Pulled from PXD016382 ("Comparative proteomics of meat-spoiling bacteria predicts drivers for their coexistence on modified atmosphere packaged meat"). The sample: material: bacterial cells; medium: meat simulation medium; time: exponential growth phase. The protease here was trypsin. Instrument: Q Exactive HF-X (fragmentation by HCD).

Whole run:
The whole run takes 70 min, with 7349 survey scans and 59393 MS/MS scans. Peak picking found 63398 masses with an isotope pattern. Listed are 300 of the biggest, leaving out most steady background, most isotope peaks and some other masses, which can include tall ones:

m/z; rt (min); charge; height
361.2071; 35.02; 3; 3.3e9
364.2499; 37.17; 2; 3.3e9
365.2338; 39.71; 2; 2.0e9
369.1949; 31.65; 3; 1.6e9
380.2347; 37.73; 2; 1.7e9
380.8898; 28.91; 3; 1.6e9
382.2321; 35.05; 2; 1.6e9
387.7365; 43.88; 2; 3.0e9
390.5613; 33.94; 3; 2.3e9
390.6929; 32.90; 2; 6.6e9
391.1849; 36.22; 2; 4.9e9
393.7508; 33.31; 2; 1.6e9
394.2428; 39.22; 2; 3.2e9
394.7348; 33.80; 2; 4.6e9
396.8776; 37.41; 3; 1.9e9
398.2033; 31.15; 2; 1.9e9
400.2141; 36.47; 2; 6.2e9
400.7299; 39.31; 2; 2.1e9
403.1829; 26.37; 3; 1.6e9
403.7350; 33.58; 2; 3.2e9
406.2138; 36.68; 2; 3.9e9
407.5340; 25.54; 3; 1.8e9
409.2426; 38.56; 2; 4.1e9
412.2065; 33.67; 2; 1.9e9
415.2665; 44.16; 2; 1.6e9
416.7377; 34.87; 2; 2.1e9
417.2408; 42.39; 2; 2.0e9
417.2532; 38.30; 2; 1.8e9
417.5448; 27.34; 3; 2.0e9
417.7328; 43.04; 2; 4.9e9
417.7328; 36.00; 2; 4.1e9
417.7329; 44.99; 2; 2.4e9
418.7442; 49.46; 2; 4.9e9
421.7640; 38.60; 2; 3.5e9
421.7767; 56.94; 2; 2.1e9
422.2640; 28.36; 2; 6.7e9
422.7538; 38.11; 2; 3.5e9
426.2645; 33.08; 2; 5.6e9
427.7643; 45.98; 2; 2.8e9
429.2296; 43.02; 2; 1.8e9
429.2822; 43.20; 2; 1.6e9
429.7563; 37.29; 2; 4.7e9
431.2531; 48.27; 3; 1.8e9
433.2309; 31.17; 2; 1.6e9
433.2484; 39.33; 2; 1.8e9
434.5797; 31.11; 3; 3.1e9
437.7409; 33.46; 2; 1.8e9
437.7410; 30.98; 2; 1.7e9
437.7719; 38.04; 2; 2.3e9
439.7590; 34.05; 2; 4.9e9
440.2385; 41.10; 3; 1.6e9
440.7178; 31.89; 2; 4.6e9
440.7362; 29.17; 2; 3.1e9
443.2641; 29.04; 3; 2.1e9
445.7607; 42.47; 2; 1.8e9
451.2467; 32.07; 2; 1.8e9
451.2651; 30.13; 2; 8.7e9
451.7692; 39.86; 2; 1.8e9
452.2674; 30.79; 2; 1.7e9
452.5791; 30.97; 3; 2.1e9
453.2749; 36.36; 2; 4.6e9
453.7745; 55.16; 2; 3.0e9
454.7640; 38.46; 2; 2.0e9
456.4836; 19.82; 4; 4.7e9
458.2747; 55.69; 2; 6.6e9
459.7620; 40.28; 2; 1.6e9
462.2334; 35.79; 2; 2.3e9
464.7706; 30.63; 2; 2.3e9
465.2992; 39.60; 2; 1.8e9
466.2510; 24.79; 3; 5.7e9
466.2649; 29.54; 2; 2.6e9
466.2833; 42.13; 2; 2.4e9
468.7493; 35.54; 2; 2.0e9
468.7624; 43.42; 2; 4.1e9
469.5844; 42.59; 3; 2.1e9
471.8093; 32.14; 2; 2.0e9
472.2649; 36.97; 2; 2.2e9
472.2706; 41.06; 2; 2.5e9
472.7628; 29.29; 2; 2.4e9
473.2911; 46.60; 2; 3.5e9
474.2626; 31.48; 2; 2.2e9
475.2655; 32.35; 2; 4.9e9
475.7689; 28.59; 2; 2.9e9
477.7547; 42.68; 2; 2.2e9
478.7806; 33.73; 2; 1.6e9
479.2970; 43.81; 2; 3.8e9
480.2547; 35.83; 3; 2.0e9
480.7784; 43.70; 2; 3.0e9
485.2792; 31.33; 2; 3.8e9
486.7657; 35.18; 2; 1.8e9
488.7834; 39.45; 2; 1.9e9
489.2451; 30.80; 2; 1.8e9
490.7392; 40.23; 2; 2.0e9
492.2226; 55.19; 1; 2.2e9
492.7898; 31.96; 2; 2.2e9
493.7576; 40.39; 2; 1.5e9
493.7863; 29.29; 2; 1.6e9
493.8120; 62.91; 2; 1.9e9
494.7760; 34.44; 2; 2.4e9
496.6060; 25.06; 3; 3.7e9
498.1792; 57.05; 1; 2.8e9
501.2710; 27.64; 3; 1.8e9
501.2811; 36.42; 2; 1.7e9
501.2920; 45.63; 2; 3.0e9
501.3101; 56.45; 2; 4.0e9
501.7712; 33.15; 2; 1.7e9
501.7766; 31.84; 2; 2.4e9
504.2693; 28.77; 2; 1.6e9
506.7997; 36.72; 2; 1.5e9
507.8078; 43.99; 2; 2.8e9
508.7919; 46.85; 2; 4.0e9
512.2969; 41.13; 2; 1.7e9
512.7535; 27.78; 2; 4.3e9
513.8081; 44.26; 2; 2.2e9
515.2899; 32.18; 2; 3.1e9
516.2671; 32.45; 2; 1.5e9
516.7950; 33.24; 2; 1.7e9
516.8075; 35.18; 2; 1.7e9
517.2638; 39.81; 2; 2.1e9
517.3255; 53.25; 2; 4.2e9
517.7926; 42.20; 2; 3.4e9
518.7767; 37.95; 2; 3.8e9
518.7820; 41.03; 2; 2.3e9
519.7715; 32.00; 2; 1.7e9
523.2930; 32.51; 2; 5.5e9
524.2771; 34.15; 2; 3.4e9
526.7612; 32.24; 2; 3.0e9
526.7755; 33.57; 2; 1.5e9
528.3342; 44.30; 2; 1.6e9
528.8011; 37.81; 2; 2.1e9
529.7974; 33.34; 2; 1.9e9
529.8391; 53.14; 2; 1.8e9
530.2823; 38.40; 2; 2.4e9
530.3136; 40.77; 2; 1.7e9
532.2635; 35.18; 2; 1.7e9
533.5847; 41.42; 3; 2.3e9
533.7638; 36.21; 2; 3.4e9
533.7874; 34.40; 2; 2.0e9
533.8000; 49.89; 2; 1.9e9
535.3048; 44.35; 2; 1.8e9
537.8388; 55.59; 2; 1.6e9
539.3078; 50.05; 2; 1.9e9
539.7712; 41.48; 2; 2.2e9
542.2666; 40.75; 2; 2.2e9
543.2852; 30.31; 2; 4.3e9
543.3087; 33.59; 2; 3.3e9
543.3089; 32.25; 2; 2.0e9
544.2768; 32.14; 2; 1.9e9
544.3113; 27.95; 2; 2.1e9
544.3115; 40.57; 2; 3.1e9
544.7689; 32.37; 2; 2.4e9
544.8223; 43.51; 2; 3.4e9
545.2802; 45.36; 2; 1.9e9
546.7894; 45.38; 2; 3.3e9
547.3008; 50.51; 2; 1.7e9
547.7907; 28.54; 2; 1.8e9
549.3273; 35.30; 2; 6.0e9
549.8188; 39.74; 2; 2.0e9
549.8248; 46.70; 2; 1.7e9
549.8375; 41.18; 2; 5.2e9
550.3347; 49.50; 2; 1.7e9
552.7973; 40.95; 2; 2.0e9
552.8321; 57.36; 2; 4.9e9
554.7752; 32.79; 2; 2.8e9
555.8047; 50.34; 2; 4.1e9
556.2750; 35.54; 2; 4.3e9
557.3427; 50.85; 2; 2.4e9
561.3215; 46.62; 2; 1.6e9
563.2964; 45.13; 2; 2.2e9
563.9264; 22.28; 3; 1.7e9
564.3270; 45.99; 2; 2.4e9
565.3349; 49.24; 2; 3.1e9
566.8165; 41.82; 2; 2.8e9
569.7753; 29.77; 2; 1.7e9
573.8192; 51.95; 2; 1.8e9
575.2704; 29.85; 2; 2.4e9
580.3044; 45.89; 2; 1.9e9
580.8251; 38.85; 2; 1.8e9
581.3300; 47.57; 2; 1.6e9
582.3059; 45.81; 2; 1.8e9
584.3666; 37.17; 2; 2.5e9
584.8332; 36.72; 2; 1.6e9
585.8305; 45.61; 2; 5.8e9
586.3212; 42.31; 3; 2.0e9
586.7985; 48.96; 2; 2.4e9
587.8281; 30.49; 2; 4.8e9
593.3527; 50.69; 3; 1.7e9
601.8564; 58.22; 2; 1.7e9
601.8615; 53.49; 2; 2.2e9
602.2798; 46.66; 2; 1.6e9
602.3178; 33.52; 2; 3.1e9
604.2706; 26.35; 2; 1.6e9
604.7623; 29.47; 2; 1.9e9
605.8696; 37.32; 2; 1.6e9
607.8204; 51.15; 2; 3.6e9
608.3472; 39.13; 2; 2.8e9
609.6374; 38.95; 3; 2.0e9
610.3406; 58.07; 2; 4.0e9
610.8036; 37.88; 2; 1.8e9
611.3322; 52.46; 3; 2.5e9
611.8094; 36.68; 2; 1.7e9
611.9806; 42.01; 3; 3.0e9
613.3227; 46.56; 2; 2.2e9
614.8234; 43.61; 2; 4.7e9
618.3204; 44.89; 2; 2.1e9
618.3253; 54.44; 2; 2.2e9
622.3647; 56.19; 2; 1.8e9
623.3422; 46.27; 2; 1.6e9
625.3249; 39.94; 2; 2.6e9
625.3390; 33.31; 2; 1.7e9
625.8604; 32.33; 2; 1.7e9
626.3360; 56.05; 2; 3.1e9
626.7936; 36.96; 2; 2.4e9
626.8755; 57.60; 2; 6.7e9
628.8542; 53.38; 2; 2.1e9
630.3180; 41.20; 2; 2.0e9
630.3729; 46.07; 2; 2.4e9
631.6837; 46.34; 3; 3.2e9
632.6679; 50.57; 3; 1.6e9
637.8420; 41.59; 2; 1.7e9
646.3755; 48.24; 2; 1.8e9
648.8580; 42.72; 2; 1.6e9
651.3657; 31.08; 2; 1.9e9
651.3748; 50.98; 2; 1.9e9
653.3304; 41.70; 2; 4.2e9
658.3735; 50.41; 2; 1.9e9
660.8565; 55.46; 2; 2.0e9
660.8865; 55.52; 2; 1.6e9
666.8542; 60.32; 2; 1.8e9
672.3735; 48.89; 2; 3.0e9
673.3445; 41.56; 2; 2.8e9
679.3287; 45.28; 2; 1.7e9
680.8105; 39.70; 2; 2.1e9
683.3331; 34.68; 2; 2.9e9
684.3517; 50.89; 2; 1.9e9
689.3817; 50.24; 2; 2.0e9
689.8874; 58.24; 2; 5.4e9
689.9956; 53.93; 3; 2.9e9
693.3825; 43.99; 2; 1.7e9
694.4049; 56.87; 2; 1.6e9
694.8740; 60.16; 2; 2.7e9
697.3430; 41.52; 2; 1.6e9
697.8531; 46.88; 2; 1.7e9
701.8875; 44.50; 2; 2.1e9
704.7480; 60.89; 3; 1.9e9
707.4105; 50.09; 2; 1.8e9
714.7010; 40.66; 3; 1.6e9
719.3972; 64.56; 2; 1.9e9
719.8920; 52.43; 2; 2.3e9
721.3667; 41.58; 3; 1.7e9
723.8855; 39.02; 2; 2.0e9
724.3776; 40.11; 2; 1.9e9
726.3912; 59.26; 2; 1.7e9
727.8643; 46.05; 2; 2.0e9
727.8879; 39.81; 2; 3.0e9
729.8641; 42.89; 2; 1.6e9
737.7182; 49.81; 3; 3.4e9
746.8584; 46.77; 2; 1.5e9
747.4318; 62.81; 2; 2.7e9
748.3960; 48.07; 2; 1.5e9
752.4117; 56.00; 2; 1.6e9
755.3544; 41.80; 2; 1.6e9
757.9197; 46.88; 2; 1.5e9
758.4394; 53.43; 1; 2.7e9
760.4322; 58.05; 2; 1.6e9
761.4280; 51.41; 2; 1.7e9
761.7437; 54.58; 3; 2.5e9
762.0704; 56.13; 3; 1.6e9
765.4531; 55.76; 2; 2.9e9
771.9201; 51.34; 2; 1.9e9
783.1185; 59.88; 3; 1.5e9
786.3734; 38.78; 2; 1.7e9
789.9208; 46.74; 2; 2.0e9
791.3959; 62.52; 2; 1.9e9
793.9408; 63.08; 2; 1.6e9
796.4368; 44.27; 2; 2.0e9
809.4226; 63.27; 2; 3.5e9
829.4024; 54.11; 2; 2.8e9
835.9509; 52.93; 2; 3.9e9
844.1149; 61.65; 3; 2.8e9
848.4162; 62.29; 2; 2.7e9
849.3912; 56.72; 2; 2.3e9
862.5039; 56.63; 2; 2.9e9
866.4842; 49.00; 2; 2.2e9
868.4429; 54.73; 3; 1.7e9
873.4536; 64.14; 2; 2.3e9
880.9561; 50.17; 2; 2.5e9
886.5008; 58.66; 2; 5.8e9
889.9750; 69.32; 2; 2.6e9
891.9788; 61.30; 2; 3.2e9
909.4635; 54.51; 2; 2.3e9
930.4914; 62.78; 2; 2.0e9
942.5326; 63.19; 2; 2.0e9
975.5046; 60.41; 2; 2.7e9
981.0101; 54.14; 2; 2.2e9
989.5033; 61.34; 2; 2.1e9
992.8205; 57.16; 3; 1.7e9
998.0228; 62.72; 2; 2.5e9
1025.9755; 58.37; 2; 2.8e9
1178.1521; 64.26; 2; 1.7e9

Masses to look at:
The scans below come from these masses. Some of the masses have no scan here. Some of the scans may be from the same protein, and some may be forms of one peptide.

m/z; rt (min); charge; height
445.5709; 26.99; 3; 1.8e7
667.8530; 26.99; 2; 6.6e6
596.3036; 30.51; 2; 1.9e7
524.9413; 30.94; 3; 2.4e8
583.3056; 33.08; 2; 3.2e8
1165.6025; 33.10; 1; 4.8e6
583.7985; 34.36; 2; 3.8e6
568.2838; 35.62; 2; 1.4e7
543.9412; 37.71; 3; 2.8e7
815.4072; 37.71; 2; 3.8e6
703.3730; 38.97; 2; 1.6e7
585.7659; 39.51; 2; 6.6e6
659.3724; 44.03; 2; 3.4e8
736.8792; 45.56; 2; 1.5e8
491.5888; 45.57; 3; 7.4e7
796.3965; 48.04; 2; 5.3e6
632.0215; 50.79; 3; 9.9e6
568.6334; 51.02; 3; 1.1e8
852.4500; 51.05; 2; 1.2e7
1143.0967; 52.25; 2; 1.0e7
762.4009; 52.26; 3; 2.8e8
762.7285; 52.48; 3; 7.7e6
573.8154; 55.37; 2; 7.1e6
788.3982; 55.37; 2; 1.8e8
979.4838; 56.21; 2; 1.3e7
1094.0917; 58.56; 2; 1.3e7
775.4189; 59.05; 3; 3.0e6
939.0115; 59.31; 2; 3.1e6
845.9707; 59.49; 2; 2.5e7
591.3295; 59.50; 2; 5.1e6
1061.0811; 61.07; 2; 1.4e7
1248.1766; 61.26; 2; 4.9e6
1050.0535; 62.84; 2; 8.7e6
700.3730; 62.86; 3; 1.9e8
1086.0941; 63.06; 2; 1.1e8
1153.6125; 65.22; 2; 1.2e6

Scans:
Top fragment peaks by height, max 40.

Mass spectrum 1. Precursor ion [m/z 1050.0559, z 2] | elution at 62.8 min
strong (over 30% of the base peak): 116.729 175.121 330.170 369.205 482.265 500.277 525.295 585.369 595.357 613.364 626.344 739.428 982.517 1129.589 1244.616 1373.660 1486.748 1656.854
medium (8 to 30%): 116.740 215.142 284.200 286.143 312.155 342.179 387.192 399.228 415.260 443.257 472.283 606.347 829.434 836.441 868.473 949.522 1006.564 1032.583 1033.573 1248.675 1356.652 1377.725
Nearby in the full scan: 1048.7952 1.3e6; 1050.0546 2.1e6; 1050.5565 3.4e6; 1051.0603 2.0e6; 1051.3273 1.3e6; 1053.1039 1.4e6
Explained peaks: 175.12 -> y1, 215.14 -> b2, 284.20 -> int LGI, 286.14 -> int DLG, 330.17 -> b3, 369.21 -> y3, 387.19 -> int TDLG, 399.23 -> int DLGI, 415.26 -> a4, 443.26 -> b4, 472.28 -> a5, 482.27 -> b5-H2O, 500.28 -> b5, 525.30 -> y5, 585.37 -> a6, 595.36 -> b6-H2O, 613.36 -> b6, 626.34 -> y6, 739.43 -> y7, 868.47 -> y8, 982.52 -> y9, 1129.59 -> y10, 1244.62 -> y11, 1373.66 -> y12, 1486.75 -> y13, 1656.85 -> y15
Plausible peptides:
1) LTDLGIIEDFNEITGVGHR (prob. 0.99)

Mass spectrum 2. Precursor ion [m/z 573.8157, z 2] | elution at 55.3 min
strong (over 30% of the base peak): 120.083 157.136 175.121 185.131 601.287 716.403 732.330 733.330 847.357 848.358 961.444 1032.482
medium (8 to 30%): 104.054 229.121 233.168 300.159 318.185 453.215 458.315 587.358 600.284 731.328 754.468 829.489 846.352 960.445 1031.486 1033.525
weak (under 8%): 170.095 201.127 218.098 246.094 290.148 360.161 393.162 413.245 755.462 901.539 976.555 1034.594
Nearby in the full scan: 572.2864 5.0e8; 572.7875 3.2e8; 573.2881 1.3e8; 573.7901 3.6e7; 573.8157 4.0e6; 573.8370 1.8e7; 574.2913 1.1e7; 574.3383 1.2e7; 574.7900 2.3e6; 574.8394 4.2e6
Explained peaks: 104.05 -> immonium M, 120.08 -> immonium F, 175.12 -> y1, 218.10 -> a2, 246.09 -> b2, 393.16 -> b3, 754.47 -> y7, 901.54 -> y8
Plausible peptides:
1) NMFPLAALNR (prob. 0.90)
Another precursor seems to contribute: LALDMFYDR (2+), giving 185.13 -> b2, 290.15 -> y2, 413.25 -> b4, 453.22 -> y3, 600.28 -> y4, 731.33 -> y5, 846.35 -> y6

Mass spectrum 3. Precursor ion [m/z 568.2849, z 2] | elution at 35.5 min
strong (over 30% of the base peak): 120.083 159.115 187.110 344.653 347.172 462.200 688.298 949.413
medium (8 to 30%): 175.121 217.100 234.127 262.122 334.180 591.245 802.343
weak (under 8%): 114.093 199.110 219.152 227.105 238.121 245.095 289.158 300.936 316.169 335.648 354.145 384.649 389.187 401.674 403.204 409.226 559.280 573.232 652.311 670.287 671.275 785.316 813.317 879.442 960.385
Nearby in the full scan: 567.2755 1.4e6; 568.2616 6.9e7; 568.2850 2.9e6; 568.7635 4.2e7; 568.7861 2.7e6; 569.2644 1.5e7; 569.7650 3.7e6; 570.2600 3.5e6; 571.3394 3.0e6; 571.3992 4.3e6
Explained peaks: 120.08 -> immonium F, 175.12 -> y1, 354.15 -> b3-NH3, 409.23 -> y3, 559.28 -> p-H2O++, 652.31 -> y6, 879.44 -> y8
Plausible peptides:
1) QQNIGADFSR (prob. 0.90)

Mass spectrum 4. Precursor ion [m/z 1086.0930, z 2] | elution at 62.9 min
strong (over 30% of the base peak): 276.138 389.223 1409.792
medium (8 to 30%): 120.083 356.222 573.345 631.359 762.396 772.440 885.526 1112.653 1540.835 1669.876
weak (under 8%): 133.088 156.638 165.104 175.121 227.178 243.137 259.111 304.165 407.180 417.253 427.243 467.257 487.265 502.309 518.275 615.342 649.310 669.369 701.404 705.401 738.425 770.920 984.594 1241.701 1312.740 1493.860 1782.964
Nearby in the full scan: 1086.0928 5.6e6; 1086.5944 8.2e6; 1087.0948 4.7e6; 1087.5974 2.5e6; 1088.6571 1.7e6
Explained peaks: 120.08 -> immonium F, 175.12 -> y1, 227.18 -> int LL, 243.14 -> int LE, 259.11 -> b2-NH3, 276.14 -> b2, 304.17 -> y2, 356.22 -> int LLE, 389.22 -> b3, 417.25 -> y3, 487.27 -> int LLEM, 502.31 -> b4, 573.35 -> y5, 631.36 -> b5, 701.40 -> y6, 705.40 -> y13++, 762.40 -> b6, 770.92 -> y14++, 772.44 -> y7, 885.53 -> y8, 984.59 -> y9, 1112.65 -> y10, 1241.70 -> y11, 1312.74 -> y12, 1409.79 -> y13, 1540.84 -> y14, 1669.88 -> y15, 1782.96 -> y16
Plausible peptides:
1) FQLLEMPAEQVIAQGVIER (prob. 0.99)

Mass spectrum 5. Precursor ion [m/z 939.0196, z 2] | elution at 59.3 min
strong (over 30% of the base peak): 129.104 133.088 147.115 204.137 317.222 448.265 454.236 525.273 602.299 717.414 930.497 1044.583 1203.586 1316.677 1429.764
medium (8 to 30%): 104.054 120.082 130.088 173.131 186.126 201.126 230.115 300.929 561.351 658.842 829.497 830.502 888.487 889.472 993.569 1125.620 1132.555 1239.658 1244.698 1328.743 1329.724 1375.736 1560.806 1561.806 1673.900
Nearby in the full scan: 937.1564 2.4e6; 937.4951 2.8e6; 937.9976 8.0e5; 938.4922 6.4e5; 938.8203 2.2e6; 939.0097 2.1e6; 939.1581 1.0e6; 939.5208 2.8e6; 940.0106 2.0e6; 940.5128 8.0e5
Explained peaks: 104.05 -> immonium M, 129.10 -> y1-H2O, 130.09 -> y1-NH3, 147.12 -> y1, 186.13 -> y2-H2O, 204.14 -> y2, 230.12 -> int TQ, 317.22 -> y3, 448.27 -> y4, 454.24 -> b4, 525.27 -> b5, 561.35 -> y5, 602.30 -> b11++, 658.84 -> b12++, 889.47 -> b8, 930.50 -> p-NH3++, 1125.62 -> y10, 1132.56 -> b10, 1203.59 -> b11, 1239.66 -> y11, 1316.68 -> b12, 1429.76 -> b13, 1560.81 -> b14, 1561.81 -> b14 isotope, 1673.90 -> b15
Plausible peptides:
1) [-17.0265]-QLTQALNHENALLMIGK (prob. 0.90)

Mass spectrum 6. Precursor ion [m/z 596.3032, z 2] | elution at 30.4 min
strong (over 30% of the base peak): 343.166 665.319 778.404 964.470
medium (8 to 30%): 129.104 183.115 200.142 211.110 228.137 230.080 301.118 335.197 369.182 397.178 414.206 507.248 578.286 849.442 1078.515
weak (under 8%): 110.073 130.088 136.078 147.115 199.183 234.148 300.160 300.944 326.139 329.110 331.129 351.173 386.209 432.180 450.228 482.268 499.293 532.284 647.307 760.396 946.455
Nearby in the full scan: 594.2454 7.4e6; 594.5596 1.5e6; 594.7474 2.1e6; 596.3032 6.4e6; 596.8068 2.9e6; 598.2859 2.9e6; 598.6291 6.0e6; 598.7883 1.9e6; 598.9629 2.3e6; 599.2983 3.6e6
Explained peaks: 129.10 -> y1-H2O, 130.09 -> y1-NH3, 147.12 -> y1, 200.14 -> a2, 211.11 -> b2-NH3, 228.14 -> b2, 230.08 -> int ND, 234.15 -> y2, 300.16 -> int DAI, 301.12 -> int NDA, 326.14 -> b3-NH3, 331.13 -> int SAGD, 335.20 -> y3, 343.17 -> b3, 386.21 -> a4, 397.18 -> b4-NH3, 414.21 -> b4, 450.23 -> y4, 507.25 -> y5, 578.29 -> y6, 647.31 -> y7-H2O, 665.32 -> y7, 760.40 -> y8-H2O, 778.40 -> y8, 849.44 -> y9, 946.46 -> y10-H2O, 964.47 -> y10, 1078.52 -> y11
Plausible peptides:
1) LNDAISAGDTSK (prob. 0.99)

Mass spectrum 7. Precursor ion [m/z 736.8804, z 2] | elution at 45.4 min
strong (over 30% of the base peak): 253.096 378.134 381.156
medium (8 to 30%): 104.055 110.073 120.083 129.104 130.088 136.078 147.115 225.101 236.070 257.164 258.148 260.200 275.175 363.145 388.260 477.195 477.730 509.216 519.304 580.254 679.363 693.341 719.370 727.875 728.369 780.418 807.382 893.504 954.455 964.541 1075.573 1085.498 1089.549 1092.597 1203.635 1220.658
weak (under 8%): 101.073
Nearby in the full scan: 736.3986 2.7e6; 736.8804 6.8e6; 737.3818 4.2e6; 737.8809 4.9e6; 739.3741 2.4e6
Explained peaks: 101.07 -> immonium Q, 104.06 -> immonium M, 110.07 -> immonium H, 120.08 -> immonium F, 129.10 -> y1-H2O, 130.09 -> y1-NH3, 147.12 -> y1, 225.10 -> a2, 253.10 -> b2, 257.16 -> y2-H2O, 258.15 -> y2-NH3, 275.18 -> y2, 363.15 -> b3-H2O, 381.16 -> b3, 388.26 -> y3, 477.73 -> b8++, 509.22 -> b4, 519.30 -> y4, 580.25 -> b5, 679.36 -> y11++, 693.34 -> b6, 727.88 -> p-H2O++, 728.37 -> p-NH3++, 780.42 -> y6, 807.38 -> b7, 893.50 -> y7, 954.46 -> b8, 964.54 -> y8, 1075.57 -> y9-NH3, 1085.50 -> b9, 1092.60 -> y9, 1203.64 -> y10-NH3, 1220.66 -> y10
Plausible peptides:
1) DHQQAINFMLQK (prob. 0.99)

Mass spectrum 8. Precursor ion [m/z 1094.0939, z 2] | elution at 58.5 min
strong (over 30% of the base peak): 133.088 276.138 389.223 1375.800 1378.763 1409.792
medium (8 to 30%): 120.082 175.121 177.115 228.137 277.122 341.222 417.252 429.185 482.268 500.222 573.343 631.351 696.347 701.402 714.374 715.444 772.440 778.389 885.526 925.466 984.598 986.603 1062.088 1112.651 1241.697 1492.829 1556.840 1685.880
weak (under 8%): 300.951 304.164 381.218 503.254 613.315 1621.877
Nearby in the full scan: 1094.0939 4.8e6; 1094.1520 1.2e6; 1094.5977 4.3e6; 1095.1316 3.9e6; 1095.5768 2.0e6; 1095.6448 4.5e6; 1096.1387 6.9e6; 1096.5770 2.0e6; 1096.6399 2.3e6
Relative to scan 4, this peptide measures about 16.00 Da heavier. The peaks in common include that scan's y5, y6, y7, y8, y9, y10, y11 and y13. Shifted by that mass: that scan's b6 to 778.39, y14 to 1556.84, y15 to 1685.88.
Explained peaks: 120.08 -> immonium F, 175.12 -> y1, 228.14 -> int QV, 276.14 -> b2, 304.16 -> y2, 341.22 -> int QVI, 389.22 -> b3, 417.25 -> y3, 573.34 -> y5, 631.35 -> b5, 701.40 -> y6, 772.44 -> y7, 778.39 -> b6, 885.53 -> y8, 984.60 -> y9, 1062.09 -> p-CH4SO++, 1112.65 -> y10, 1241.70 -> y11, 1409.79 -> y13, 1492.83 -> y14-CH4SO, 1556.84 -> y14, 1621.88 -> y15-CH4SO, 1685.88 -> y15
Plausible peptides:
1) FQLLEM[+15.9949]PAEQVIAQGVIER (prob. 0.99)

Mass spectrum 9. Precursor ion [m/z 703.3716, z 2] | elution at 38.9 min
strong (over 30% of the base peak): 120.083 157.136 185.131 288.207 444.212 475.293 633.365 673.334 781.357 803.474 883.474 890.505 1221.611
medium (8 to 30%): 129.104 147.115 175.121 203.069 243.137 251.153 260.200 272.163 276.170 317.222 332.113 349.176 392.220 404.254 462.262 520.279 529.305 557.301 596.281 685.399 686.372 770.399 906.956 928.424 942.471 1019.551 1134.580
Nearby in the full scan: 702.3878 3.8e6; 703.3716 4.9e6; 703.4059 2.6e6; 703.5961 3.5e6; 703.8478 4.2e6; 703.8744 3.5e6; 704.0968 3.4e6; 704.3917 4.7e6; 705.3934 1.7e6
Explained peaks: 129.10 -> y1-H2O, 147.12 -> y1, 157.14 -> a2, 185.13 -> b2, 272.16 -> b3, 332.11 -> int SDE, 392.22 -> y4, 520.28 -> y5, 633.37 -> y6, 803.47 -> y8, 890.51 -> y9, 1019.55 -> y10, 1134.58 -> y11, 1221.61 -> y12
Plausible peptides:
1) ALSDESGIIQSSAK (prob. 0.99)

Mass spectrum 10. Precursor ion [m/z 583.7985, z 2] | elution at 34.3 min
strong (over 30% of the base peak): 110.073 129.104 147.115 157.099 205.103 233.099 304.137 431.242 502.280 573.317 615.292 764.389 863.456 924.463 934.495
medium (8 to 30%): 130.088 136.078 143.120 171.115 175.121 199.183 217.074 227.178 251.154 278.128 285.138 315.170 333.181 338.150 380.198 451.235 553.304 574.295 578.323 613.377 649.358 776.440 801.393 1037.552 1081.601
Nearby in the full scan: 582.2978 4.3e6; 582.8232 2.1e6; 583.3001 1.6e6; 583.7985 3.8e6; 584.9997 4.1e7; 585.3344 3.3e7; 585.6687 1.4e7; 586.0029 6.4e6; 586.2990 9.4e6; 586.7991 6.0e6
Explained peaks: 129.10 -> y1-H2O, 130.09 -> y1-NH3, 147.12 -> y1, 205.10 -> a2, 233.10 -> b2, 304.14 -> b3, 578.32 -> y6, 649.36 -> y7, 764.39 -> y8, 863.46 -> y9, 934.50 -> y10
Plausible peptides:
1) TMAVN[+0.9840]AGSSSLK (prob. 0.99)

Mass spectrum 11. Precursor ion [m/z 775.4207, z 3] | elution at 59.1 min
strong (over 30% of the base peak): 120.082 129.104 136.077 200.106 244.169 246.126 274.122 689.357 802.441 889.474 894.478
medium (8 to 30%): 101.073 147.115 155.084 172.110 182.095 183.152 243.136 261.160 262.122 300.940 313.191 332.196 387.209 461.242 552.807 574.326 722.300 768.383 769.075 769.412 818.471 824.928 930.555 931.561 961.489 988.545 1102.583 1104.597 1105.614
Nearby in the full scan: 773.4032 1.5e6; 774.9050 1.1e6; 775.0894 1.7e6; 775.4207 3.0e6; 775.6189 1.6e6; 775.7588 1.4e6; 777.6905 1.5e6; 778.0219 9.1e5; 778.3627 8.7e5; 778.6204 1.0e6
Explained peaks: 101.07 -> a1, 120.08 -> immonium F, 129.10 -> y1-H2O, 136.08 -> immonium Y, 147.12 -> y1, 172.11 -> a2, 182.10 -> b2-H2O, 200.11 -> b2, 243.14 -> int LE, 261.16 -> y2, 262.12 -> int FN, 313.19 -> b3, 332.20 -> y3, 461.24 -> y4, 574.33 -> y5, 689.36 -> y6, 769.41 -> p-NH3+++, 802.44 -> y7, 889.47 -> y8, 988.55 -> y9, 1102.58 -> y10
Plausible peptides:
1) QAIIDKLEYFNVSLDIEANK at M+1 (prob. 0.99)

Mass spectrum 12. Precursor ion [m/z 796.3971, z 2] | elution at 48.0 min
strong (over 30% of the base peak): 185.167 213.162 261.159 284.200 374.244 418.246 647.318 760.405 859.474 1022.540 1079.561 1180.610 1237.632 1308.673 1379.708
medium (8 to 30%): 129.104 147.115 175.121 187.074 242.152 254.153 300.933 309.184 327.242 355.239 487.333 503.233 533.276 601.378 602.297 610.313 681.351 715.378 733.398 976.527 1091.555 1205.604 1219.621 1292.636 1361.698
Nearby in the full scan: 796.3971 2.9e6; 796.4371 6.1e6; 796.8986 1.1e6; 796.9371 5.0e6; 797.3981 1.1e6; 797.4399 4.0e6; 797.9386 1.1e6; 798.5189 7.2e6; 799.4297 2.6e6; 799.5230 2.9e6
Explained peaks: 129.10 -> y1-H2O, 147.12 -> y1, 187.07 -> b2, 261.16 -> y2, 374.24 -> y3, 487.33 -> y4, 601.38 -> y5, 976.53 -> y8, 1091.56 -> y9, 1205.60 -> y10, 1292.64 -> y11
Plausible peptides:
1) EGLSNDDM[+15.9949]LNILNK (prob. 0.90)
Another precursor seems to contribute: IVAAGTGYVLNDGSVR (2+), giving 175.12 -> y1, 213.16 -> b2, 284.20 -> b3, 355.24 -> b4, 418.25 -> y4, 533.28 -> y5, 647.32 -> y6, 733.40 -> b8, 760.41 -> y7, 859.47 -> y8, 1022.54 -> y9, 1079.56 -> y10, 1180.61 -> y11, 1237.63 -> y12, 1308.67 -> y13, 1379.71 -> y14

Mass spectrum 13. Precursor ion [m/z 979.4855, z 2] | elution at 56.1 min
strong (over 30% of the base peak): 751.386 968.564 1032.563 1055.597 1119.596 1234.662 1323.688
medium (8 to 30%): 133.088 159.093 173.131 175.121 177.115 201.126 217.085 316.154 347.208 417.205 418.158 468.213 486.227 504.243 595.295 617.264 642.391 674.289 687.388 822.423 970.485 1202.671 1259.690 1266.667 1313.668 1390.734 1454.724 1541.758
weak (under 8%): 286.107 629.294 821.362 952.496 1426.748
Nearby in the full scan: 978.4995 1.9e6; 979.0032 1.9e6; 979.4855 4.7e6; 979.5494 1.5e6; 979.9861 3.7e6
Explained peaks: 173.13 -> a2, 175.12 -> y1, 201.13 -> b2, 217.09 -> int DT, 316.15 -> b3, 347.21 -> y3, 417.21 -> b4, 486.23 -> b5-H2O, 595.30 -> y5, 617.26 -> b6-H2O, 674.29 -> b7-H2O, 687.39 -> y7-CH4SO, 751.39 -> y7, 821.36 -> b8-H2O, 822.42 -> y8, 968.56 -> y10-CH4SO, 970.49 -> p-H2O++, 1032.56 -> y10, 1055.60 -> y11-CH4SO, 1119.60 -> y11, 1202.67 -> y12-CH4SO, 1259.69 -> y13-CH4SO, 1266.67 -> y12, 1323.69 -> y13, 1390.73 -> y14-CH4SO, 1454.72 -> y14, 1541.76 -> y15
Plausible peptides:
1) SLDTSMGFSPLAGVTM[+15.9949]ATR (prob. 0.99)

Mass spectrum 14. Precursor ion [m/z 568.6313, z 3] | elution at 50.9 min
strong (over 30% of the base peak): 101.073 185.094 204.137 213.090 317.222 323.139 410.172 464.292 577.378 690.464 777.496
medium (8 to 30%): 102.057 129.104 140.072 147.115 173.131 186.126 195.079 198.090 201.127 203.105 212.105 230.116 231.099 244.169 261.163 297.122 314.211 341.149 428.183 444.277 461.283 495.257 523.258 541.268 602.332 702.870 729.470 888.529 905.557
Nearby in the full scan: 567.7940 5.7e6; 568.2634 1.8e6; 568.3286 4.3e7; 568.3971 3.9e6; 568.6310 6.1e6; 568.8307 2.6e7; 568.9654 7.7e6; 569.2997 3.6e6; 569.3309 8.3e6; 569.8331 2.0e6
Explained peaks: 102.06 -> a1, 147.12 -> y1, 602.33 -> y10++, 702.87 -> y12++, 729.47 -> y6
Plausible peptides:
1) EGLSNDDMLNILNKK (prob. 0.90)

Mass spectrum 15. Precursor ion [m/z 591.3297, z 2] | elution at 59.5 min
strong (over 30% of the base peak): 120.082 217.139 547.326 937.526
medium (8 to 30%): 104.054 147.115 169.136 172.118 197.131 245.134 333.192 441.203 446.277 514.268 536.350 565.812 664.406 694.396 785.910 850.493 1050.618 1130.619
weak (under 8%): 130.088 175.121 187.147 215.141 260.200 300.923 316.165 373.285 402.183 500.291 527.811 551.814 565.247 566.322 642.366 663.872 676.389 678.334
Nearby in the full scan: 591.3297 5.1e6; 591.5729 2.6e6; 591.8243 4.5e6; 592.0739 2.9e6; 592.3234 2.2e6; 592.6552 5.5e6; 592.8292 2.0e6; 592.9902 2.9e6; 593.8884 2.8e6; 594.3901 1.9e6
Explained peaks: 104.05 -> immonium M, 130.09 -> y1-NH3, 147.12 -> y1, 217.14 -> a2, 245.13 -> b2, 260.20 -> y2, 373.29 -> y3, 402.18 -> int SWQ, 536.35 -> y4, 565.25 -> int SWQY, 664.41 -> y5, 850.49 -> y6, 937.53 -> y7, 1050.62 -> y8
Plausible peptides:
1) MLSWQYLLK (prob. 0.99)

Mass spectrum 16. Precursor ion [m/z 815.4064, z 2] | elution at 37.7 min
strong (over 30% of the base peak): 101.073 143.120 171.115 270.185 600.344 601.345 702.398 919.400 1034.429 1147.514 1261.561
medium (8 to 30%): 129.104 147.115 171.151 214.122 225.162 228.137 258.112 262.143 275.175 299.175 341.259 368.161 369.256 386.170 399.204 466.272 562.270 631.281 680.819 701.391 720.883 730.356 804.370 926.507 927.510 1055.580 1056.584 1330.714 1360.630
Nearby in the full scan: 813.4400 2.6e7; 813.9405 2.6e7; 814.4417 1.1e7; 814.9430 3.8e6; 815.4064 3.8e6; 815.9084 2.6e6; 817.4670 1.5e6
Explained peaks: 101.07 -> immonium Q, 129.10 -> y1-H2O, 143.12 -> a2, 147.12 -> y1, 171.12 -> b2, 214.12 -> int VN, 228.14 -> int NL, 262.14 -> y2, 270.19 -> b3, 341.26 -> a4, 369.26 -> b4, 399.20 -> y3, 466.27 -> b5-NH3, 562.27 -> y4, 631.28 -> y11++, 680.82 -> y12++, 730.36 -> y13++, 804.37 -> y7, 919.40 -> y8, 1034.43 -> y9, 1147.51 -> y10, 1261.56 -> y11, 1360.63 -> y12
Plausible peptides:
1) VAVVNLDDGGQYHDK (prob. 0.99)

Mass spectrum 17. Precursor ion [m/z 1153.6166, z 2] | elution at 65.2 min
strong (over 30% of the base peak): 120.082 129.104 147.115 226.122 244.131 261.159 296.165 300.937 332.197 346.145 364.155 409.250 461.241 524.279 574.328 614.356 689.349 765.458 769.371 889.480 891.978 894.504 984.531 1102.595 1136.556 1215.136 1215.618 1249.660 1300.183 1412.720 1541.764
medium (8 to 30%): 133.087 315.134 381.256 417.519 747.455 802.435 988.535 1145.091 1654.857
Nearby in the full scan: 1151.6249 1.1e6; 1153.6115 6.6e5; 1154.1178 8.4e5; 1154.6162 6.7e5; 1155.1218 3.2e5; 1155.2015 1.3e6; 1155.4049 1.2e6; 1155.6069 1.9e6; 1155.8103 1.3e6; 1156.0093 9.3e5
Explained peaks: 120.08 -> immonium F, 129.10 -> y1-H2O, 147.12 -> y1, 244.13 -> y2-NH3, 261.16 -> y2, 296.17 -> b3, 315.13 -> int EAN, 332.20 -> y3, 381.26 -> a4, 409.25 -> b4, 461.24 -> y4, 524.28 -> b5, 574.33 -> y5, 689.35 -> y6, 747.46 -> b7-H2O, 765.46 -> b7, 802.44 -> y7, 889.48 -> y8, 891.98 -> y15++, 894.50 -> b8, 988.54 -> y9, 1102.60 -> y10, 1145.09 -> p-NH3++, 1249.66 -> y11, 1412.72 -> y12, 1541.76 -> y13, 1654.86 -> y14
Plausible peptides:
1) [-17.0265]-QAIIDKLEYFNVSLDIEANK (prob. 0.99)

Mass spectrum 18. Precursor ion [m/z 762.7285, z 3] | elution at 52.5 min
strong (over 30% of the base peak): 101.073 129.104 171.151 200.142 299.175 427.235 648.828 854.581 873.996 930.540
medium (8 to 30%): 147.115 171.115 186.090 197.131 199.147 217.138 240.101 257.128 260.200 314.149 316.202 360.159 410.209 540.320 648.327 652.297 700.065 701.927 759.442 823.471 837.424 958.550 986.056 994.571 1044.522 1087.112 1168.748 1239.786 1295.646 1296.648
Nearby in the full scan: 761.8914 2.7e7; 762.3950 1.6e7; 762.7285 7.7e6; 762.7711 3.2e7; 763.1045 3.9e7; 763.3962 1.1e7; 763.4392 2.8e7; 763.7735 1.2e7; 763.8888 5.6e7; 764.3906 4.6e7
Explained peaks: nothing assigned
Plausible peptides: not identified

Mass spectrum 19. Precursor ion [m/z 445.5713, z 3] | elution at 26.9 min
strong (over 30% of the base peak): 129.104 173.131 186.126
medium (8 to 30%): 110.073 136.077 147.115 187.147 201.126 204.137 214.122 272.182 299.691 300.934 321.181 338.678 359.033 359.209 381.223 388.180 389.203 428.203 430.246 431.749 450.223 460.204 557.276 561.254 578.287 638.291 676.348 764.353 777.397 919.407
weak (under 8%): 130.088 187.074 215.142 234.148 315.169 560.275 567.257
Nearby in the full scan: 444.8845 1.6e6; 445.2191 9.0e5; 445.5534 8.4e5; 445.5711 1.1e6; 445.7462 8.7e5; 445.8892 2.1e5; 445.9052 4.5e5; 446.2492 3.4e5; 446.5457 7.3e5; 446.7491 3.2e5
Explained peaks: 129.10 -> y1-H2O, 130.09 -> y1-NH3, 147.12 -> y1, 234.15 -> y2, 321.18 -> y3, 450.22 -> y4, 560.28 -> y5-H2O, 561.25 -> y5-NH3, 578.29 -> y5, 764.35 -> y7
Plausible peptides:
1) LKDTLGEQESSK (prob. 0.99)

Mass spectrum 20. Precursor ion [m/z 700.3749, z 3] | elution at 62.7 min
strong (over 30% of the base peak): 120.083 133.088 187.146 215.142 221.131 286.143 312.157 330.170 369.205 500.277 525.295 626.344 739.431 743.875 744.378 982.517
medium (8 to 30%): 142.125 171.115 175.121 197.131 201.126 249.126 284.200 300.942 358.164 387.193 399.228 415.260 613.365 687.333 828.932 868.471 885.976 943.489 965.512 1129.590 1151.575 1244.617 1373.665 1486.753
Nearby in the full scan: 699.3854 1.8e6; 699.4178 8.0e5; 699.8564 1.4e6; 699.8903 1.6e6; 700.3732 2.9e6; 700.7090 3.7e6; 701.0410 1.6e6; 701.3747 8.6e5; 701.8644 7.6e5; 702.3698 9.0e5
Same neutral mass as scan 1, in a different charge state and at about the same time. Recurring here: that scan's y6, y7, y8, y9, y10, y11, y12 and y13.
Explained peaks: 120.08 -> immonium F, 171.12 -> int LG, 175.12 -> y1, 187.15 -> a2, 197.13 -> b2-H2O, 215.14 -> b2, 284.20 -> int LGI, 286.14 -> int DLG, 312.16 -> b3-H2O, 330.17 -> b3, 358.16 -> int IED, 369.21 -> y3, 387.19 -> int TDLG, 399.23 -> int DLGI, 500.28 -> b5, 525.30 -> y5, 613.37 -> b6, 626.34 -> y6, 687.33 -> y12++, 739.43 -> y7, 743.88 -> y13++, 744.38 -> y13++ isotope, 828.93 -> y15++, 868.47 -> y8, 982.52 -> y9, 1129.59 -> y10, 1244.62 -> y11, 1373.67 -> y12, 1486.75 -> y13
Plausible peptides:
1) LTDLGIIEDFNEITGVGHR (prob. 0.99)

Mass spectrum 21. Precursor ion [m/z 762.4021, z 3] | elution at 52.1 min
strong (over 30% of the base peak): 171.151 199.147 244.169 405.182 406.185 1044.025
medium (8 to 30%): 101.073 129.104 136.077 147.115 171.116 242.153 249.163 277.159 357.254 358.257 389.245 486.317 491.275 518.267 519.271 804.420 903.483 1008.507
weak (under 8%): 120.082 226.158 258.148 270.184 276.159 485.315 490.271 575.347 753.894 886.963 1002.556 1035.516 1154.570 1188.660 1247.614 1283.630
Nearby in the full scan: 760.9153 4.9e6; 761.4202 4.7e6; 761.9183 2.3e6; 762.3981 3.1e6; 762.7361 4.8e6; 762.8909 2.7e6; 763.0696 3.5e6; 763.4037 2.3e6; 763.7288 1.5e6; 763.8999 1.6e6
Explained peaks: 120.08 -> immonium F, 129.10 -> y1-H2O, 147.12 -> y1, 171.12 -> int VA, 171.15 -> a2, 199.15 -> b2, 258.15 -> y2-H2O, 270.18 -> b3, 276.16 -> y2, 389.25 -> y3, 575.35 -> y5, 804.42 -> y7, 886.96 -> y15++, 903.48 -> y8, 1002.56 -> y9, 1008.51 -> y18++, 1035.52 -> y19-NH3++, 1044.03 -> y19++, 1188.66 -> y11, 1283.63 -> b12
Plausible peptides:
1) VVAGGEWFNHSVVVNDSVLEK (prob. 0.99)

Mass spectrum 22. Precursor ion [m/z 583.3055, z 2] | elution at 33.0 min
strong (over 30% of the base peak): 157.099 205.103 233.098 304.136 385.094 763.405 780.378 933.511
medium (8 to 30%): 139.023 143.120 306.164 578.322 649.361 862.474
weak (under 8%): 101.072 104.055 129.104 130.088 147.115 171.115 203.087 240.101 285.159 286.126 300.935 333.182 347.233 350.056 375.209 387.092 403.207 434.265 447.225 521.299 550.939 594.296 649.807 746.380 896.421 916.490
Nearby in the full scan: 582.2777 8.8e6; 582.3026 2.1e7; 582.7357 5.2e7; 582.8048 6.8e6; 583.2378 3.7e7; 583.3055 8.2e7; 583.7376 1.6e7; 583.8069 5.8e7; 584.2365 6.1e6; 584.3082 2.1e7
Relative to scan 10, the neutral mass is about 0.99 Da lighter. The peaks in common include scan 10's b2, b3, y1, y6 and y7. Shifted by that mass: scan 10's y8 to 763.41, y9 to 862.47, y10 to 933.51.
Explained peaks: 104.06 -> immonium M, 129.10 -> y1-H2O, 130.09 -> y1-NH3, 143.12 -> int AV-CO, 147.12 -> y1, 171.12 -> int AV, 203.09 -> int MA, 205.10 -> a2, 233.10 -> b2, 285.16 -> int AVN, 286.13 -> b3-H2O, 304.14 -> b3, 347.23 -> y3, 375.21 -> a4, 403.21 -> b4, 434.27 -> y4, 521.30 -> y5, 578.32 -> y6, 649.36 -> y7, 746.38 -> y8-NH3, 763.41 -> y8, 862.47 -> y9, 916.49 -> y10-NH3, 933.51 -> y10
Plausible peptides:
1) TMAVNAGSSSLK (prob. 0.99)

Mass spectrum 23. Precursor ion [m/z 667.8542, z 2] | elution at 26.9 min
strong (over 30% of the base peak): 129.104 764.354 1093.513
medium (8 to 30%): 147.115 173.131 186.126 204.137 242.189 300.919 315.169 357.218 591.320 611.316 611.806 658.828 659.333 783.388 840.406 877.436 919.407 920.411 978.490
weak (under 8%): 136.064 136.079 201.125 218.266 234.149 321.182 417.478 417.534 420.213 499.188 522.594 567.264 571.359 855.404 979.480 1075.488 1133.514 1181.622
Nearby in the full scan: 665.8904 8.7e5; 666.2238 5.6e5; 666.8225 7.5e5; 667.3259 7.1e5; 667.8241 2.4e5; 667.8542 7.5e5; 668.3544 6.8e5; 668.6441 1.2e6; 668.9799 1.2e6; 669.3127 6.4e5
Same neutral mass as scan 19, at another charge and at about the same time. Recurring here: that scan's y1, y2, y3 and y7.
Explained peaks: 129.10 -> y1-H2O, 147.12 -> y1, 234.15 -> y2, 242.19 -> b2, 321.18 -> y3, 357.22 -> b3, 571.36 -> b5, 611.32 -> y11++, 659.33 -> p-NH3++, 764.35 -> y7, 877.44 -> y8, 978.49 -> y9, 1093.51 -> y10
Plausible peptides:
1) LKDTLGEQESSK (prob. 0.99)

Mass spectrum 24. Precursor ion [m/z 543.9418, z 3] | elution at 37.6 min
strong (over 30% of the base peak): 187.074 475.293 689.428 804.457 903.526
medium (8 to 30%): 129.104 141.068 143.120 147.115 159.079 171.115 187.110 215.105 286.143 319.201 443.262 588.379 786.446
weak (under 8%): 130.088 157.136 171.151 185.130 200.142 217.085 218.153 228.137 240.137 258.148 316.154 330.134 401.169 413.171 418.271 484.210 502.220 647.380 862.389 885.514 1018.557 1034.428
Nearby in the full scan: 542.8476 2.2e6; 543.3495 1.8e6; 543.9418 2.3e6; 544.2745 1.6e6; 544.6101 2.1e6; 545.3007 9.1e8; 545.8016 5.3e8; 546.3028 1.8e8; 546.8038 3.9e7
Same neutral mass as scan 16, in a different charge state and at about the same time. Shared peaks include that scan's b2, y1 and y9.
Explained peaks: 130.09 -> y1-NH3, 143.12 -> a2, 147.12 -> y1, 171.12 -> b2, 1034.43 -> y9
Plausible peptides:
1) VAVVNLDDGGQYHDK (prob. 0.60)
2) anything else (prob. 0.40)

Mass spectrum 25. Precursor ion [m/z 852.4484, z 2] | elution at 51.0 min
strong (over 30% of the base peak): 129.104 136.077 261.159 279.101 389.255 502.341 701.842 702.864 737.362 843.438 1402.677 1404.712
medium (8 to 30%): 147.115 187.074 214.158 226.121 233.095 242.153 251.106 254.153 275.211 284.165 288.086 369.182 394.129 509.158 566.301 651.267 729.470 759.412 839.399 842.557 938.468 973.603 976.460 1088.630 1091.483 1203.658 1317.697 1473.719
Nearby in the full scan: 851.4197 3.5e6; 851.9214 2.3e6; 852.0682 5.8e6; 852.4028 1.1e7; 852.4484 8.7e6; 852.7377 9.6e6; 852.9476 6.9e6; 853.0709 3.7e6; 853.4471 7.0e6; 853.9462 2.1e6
Same neutral mass as scan 14, at another charge and at about the same time. The peaks in common include scan 14's y1, y6 and y12++.
Explained peaks: 129.10 -> y1-H2O, 147.12 -> y1, 187.07 -> b2, 275.21 -> y2, 369.18 -> b4-H2O, 389.26 -> y3, 502.34 -> y4, 702.86 -> y12++, 729.47 -> y6, 759.41 -> y13++, 842.56 -> y7, 843.44 -> p-H2O++, 973.60 -> y8, 1088.63 -> y9, 1203.66 -> y10, 1317.70 -> y11
Plausible peptides:
1) EGLSNDDMLNILNKK (prob. 0.99)
Another precursor seems to contribute: YDDDGLTSTLAPTIDHSADFSANK (3+), giving 261.16 -> y2, 279.10 -> b2, 394.13 -> b3, 509.16 -> b4, 566.30 -> y5, 839.40 -> y8, 976.46 -> y9, 1091.48 -> y10, 1402.68 -> y13, 1473.72 -> y14

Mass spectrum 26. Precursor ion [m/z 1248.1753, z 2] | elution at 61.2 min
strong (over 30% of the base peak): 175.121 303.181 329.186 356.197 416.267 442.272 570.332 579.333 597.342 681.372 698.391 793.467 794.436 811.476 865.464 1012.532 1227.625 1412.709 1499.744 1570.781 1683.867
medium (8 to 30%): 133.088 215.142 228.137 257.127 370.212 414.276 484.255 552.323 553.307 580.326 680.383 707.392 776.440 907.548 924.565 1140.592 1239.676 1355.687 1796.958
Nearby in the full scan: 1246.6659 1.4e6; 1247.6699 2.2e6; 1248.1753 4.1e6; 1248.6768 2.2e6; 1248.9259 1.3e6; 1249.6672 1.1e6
Explained peaks: 175.12 -> y1, 215.14 -> b2, 228.14 -> int IN, 257.13 -> int QQ, 303.18 -> y2, 329.19 -> b3, 356.20 -> int NLQ, 370.21 -> int LQQ, 414.28 -> a4, 416.27 -> y3, 442.27 -> b4, 484.26 -> int NLQQ, 552.32 -> b5-H2O, 553.31 -> b5-NH3, 570.33 -> b5, 579.33 -> y4, 680.38 -> b6-H2O, 681.37 -> b6-NH3, 698.39 -> b6, 707.39 -> y5, 793.47 -> b7-H2O, 811.48 -> b7, 865.46 -> y7, 924.57 -> b8, 1012.53 -> y8, 1140.59 -> y9, 1227.63 -> y10, 1355.69 -> y11, 1412.71 -> y12, 1499.74 -> y13, 1570.78 -> y14, 1683.87 -> y15, 1796.96 -> y16
Plausible peptides:
1) TINLQQIIASGQSQFASQYIQR at M+1 (prob. 0.99)

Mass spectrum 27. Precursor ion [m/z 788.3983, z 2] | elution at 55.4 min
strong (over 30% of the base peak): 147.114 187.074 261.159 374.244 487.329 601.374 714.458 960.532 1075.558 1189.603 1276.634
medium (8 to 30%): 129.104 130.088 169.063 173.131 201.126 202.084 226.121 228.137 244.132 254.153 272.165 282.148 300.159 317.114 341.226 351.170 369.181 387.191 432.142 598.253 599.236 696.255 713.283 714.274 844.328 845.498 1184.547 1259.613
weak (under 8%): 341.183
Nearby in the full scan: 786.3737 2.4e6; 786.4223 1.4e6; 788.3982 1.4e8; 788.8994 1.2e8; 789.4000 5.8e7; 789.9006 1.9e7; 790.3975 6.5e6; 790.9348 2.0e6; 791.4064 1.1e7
Against scan 12, the neutral mass is about 16.00 Da lighter. The peaks in common include that scan's b2, y1, y2, y3, y4 and y5. Moved by the same mass: scan 12's y8 to 960.53, y9 to 1075.56, y10 to 1189.60, y11 to 1276.63.
Explained peaks: 129.10 -> y1-H2O, 130.09 -> y1-NH3, 147.11 -> y1, 169.06 -> b2-H2O, 173.13 -> int LS-CO, 187.07 -> b2, 201.13 -> int LS, 202.08 -> int SN, 228.14 -> int LN, 244.13 -> y2-NH3, 261.16 -> y2, 272.17 -> a3, 282.15 -> b3-H2O, 300.16 -> b3, 317.11 -> int SND, 369.18 -> b4-H2O, 374.24 -> y3, 387.19 -> b4, 432.14 -> int SNDD, 487.33 -> y4, 598.25 -> b6-H2O, 599.24 -> b6-NH3, 601.37 -> y5, 713.28 -> b7-H2O, 714.46 -> y6, 844.33 -> b8-H2O, 845.50 -> y7, 960.53 -> y8, 1075.56 -> y9, 1184.55 -> b11-H2O, 1189.60 -> y10, 1259.61 -> y11-NH3, 1276.63 -> y11
Plausible peptides:
1) EGLSNDDMLNILNK (prob. 0.99)

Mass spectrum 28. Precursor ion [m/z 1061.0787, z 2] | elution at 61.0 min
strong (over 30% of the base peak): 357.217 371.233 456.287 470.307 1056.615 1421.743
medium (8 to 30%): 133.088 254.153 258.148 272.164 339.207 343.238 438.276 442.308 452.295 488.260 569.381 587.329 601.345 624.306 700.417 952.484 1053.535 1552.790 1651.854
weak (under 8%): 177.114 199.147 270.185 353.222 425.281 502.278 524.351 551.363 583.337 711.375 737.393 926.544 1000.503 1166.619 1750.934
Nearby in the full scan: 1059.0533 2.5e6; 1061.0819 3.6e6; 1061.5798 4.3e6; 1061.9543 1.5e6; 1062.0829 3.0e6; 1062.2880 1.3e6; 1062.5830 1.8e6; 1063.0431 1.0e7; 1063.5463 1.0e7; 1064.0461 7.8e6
Explained peaks: 199.15 -> int VV, 254.15 -> b3-H2O, 258.15 -> y2-NH3, 270.19 -> int AVV, 272.16 -> b3, 343.24 -> a4, 353.22 -> b4-H2O, 357.22 -> int SAVV, 371.23 -> b4, 442.31 -> a5, 452.30 -> b5-H2O, 470.31 -> b5, 551.36 -> b6-H2O, 624.31 -> y5, 700.42 -> b7, 711.38 -> y13++, 737.39 -> y6, 952.48 -> y8, 1053.54 -> y9, 1166.62 -> y10, 1421.74 -> y13, 1552.79 -> y14, 1651.85 -> y15, 1750.93 -> y16
Plausible peptides:
1) ISAVVVMPSALTSQLSDFQK (prob. 0.99)

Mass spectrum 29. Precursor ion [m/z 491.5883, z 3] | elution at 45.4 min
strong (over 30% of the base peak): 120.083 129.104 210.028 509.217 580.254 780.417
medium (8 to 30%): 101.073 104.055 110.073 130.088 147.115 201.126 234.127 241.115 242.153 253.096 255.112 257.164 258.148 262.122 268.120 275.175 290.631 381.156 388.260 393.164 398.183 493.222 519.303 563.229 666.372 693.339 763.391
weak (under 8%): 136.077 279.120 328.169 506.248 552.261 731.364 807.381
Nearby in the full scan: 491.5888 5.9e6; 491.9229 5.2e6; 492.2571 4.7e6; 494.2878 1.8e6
The same neutral mass as scan 7, at another charge and at about the same time. Recurring here: scan 7's b5, b6, b7, y1, y2, y3, y4 and y6.
Explained peaks: 101.07 -> immonium Q, 104.06 -> immonium M, 110.07 -> immonium H, 120.08 -> immonium F, 129.10 -> y1-H2O, 130.09 -> y1-NH3, 147.12 -> y1, 234.13 -> int NF-CO, 242.15 -> int LQ, 253.10 -> b2, 255.11 -> b4++, 257.16 -> y2-H2O, 258.15 -> y2-NH3, 262.12 -> int NF, 275.18 -> y2, 279.12 -> int FM, 290.63 -> b5++, 381.16 -> b3, 388.26 -> y3, 393.16 -> int NFM, 506.25 -> int INFM, 509.22 -> b4, 519.30 -> y4, 552.26 -> a5, 563.23 -> b5-NH3, 580.25 -> b5, 666.37 -> y5, 693.34 -> b6, 763.39 -> y6-NH3, 780.42 -> y6, 807.38 -> b7
Plausible peptides:
1) DHQQAINFMLQK (prob. 0.99)

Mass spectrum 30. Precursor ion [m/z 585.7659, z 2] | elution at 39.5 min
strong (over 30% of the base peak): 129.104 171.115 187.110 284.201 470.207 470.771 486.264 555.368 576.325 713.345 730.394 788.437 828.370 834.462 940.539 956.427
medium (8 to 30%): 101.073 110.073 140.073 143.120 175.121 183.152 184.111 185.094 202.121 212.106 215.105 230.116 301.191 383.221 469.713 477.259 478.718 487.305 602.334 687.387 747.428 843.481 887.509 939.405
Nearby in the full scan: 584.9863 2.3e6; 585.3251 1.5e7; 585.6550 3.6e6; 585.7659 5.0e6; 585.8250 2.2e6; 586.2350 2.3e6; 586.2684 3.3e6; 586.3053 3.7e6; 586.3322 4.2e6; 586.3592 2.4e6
Explained peaks: 101.07 -> immonium Q, 110.07 -> immonium H, 175.12 -> y1, 187.11 -> a2, 215.11 -> b2, 383.22 -> y3, 469.71 -> y8-H2O++, 470.21 -> y8-NH3++, 478.72 -> y8++, 713.35 -> y6, 828.37 -> y7, 939.41 -> y8-NH3, 956.43 -> y8
Plausible peptides:
1) DVQDTNDHAR (prob. 0.99)

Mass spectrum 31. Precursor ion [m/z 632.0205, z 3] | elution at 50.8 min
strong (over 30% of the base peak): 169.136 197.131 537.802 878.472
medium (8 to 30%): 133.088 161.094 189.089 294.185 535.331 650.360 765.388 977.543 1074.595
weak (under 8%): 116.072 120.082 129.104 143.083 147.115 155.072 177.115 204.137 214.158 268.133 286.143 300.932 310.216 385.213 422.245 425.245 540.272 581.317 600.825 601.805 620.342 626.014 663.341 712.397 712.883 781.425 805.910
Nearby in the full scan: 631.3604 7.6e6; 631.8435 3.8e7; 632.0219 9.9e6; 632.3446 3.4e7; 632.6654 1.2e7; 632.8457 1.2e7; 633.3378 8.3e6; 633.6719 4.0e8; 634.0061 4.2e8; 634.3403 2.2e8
Explained peaks: 129.10 -> y1-H2O, 147.12 -> y1, 204.14 -> y2, 214.16 -> a2, 601.81 -> b11-H2O++, 626.01 -> p-H2O+++, 712.40 -> y13++
Plausible peptides:
1) QLTQALNHENALLMIGK (prob. 0.60)
2) anything else (prob. 0.40)

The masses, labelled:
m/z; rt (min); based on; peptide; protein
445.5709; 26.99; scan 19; LKDTLGEQESSK; ABC transporter permease (A0A9Q3STZ3)
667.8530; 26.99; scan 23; LKDTLGEQESSK; ABC transporter permease (A0A9Q3STZ3)
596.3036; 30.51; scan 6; LNDAISAGDTSK; ABC transporter permease (A0A9Q3STZ3)
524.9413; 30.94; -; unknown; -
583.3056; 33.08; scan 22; TMAVNAGSSSLK; ackA
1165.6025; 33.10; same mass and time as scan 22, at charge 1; TMAVNAGSSSLK; ackA
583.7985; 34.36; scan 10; TMAVN[+0.9840]AGSSSLK; ackA
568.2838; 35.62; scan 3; QQNIGADFSR; ABC transporter permease (A0A9Q3STZ3)
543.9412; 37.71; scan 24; VAVVNLDDGGQYHDK (uncertain); ABC transporter permease (A0A9Q3STZ3), if the peptide is right
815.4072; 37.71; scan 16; VAVVNLDDGGQYHDK; ABC transporter permease (A0A9Q3STZ3)
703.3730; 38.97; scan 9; ALSDESGIIQSSAK; ABC transporter permease (A0A9Q3STZ3)
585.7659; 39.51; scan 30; DVQDTNDHAR; ackA
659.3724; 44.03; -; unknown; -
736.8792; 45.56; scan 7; DHQQAINFMLQK; ackA
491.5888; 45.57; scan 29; DHQQAINFMLQK; ackA
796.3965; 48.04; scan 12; EGLSNDDM[+15.9949]LNILNK; ackA
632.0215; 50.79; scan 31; QLTQALNHENALLMIGK (uncertain); ABC transporter permease (A0A9Q3STZ3), if the peptide is right
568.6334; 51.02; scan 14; EGLSNDDMLNILNKK; ackA
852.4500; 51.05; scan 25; EGLSNDDMLNILNKK; ackA
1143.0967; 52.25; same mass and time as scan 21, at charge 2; VVAGGEWFNHSVVVNDSVLEK; ackA
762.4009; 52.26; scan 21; VVAGGEWFNHSVVVNDSVLEK; ackA
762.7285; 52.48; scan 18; unknown; -
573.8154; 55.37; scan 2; NMFPLAALNR; ABC transporter permease (A0A9Q3STZ3)
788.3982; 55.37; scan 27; EGLSNDDMLNILNK; ackA
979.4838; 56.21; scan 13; SLDTSMGFSPLAGVTM[+15.9949]ATR; ackA
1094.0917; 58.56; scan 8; FQLLEM[+15.9949]PAEQVIAQGVIER; ackA
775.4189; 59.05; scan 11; QAIIDKLEYFNVSLDIEANK at M+1; ackA
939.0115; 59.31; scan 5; [-17.0265]-QLTQALNHENALLMIGK; ABC transporter permease (A0A9Q3STZ3)
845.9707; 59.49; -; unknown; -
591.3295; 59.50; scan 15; MLSWQYLLK; ABC transporter permease (A0A9Q3STZ3)
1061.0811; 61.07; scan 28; ISAVVVMPSALTSQLSDFQK; ABC transporter permease (A0A9Q3STZ3)
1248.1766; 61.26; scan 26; TINLQQIIASGQSQFASQYIQR at M+1; ABC transporter permease (A0A9Q3STZ3)
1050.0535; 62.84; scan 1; LTDLGIIEDFNEITGVGHR; ackA
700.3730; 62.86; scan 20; LTDLGIIEDFNEITGVGHR; ackA
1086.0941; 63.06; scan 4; FQLLEMPAEQVIAQGVIER; ackA
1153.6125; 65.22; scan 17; [-17.0265]-QAIIDKLEYFNVSLDIEANK; ackA

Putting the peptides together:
- Scans 1, 4, 7, 8, 10, 11, 12, 13, 14, 17, 20, 21, 22, 25, 27, 29 and 30: 10 peptides of Acetate kinase (ackA, A0A9Q3SYF9). These scans cover residues 4-34, 82-133, 244-262, 278-292, 310-319 and 361-380 of its 416 residues.
- Scans 2, 3, 5, 6, 9, 15, 16, 19, 23, 26 and 28: 10 peptides of ABC transporter permease (KIJ12_00510, A0A9Q3STZ3). These scans cover residues 1-9, 47-71, 99-118, 122-160, 220-231, 266-279, 292-303 and 458-467 of its 514 residues. Scans 24 and 31 may belong here too.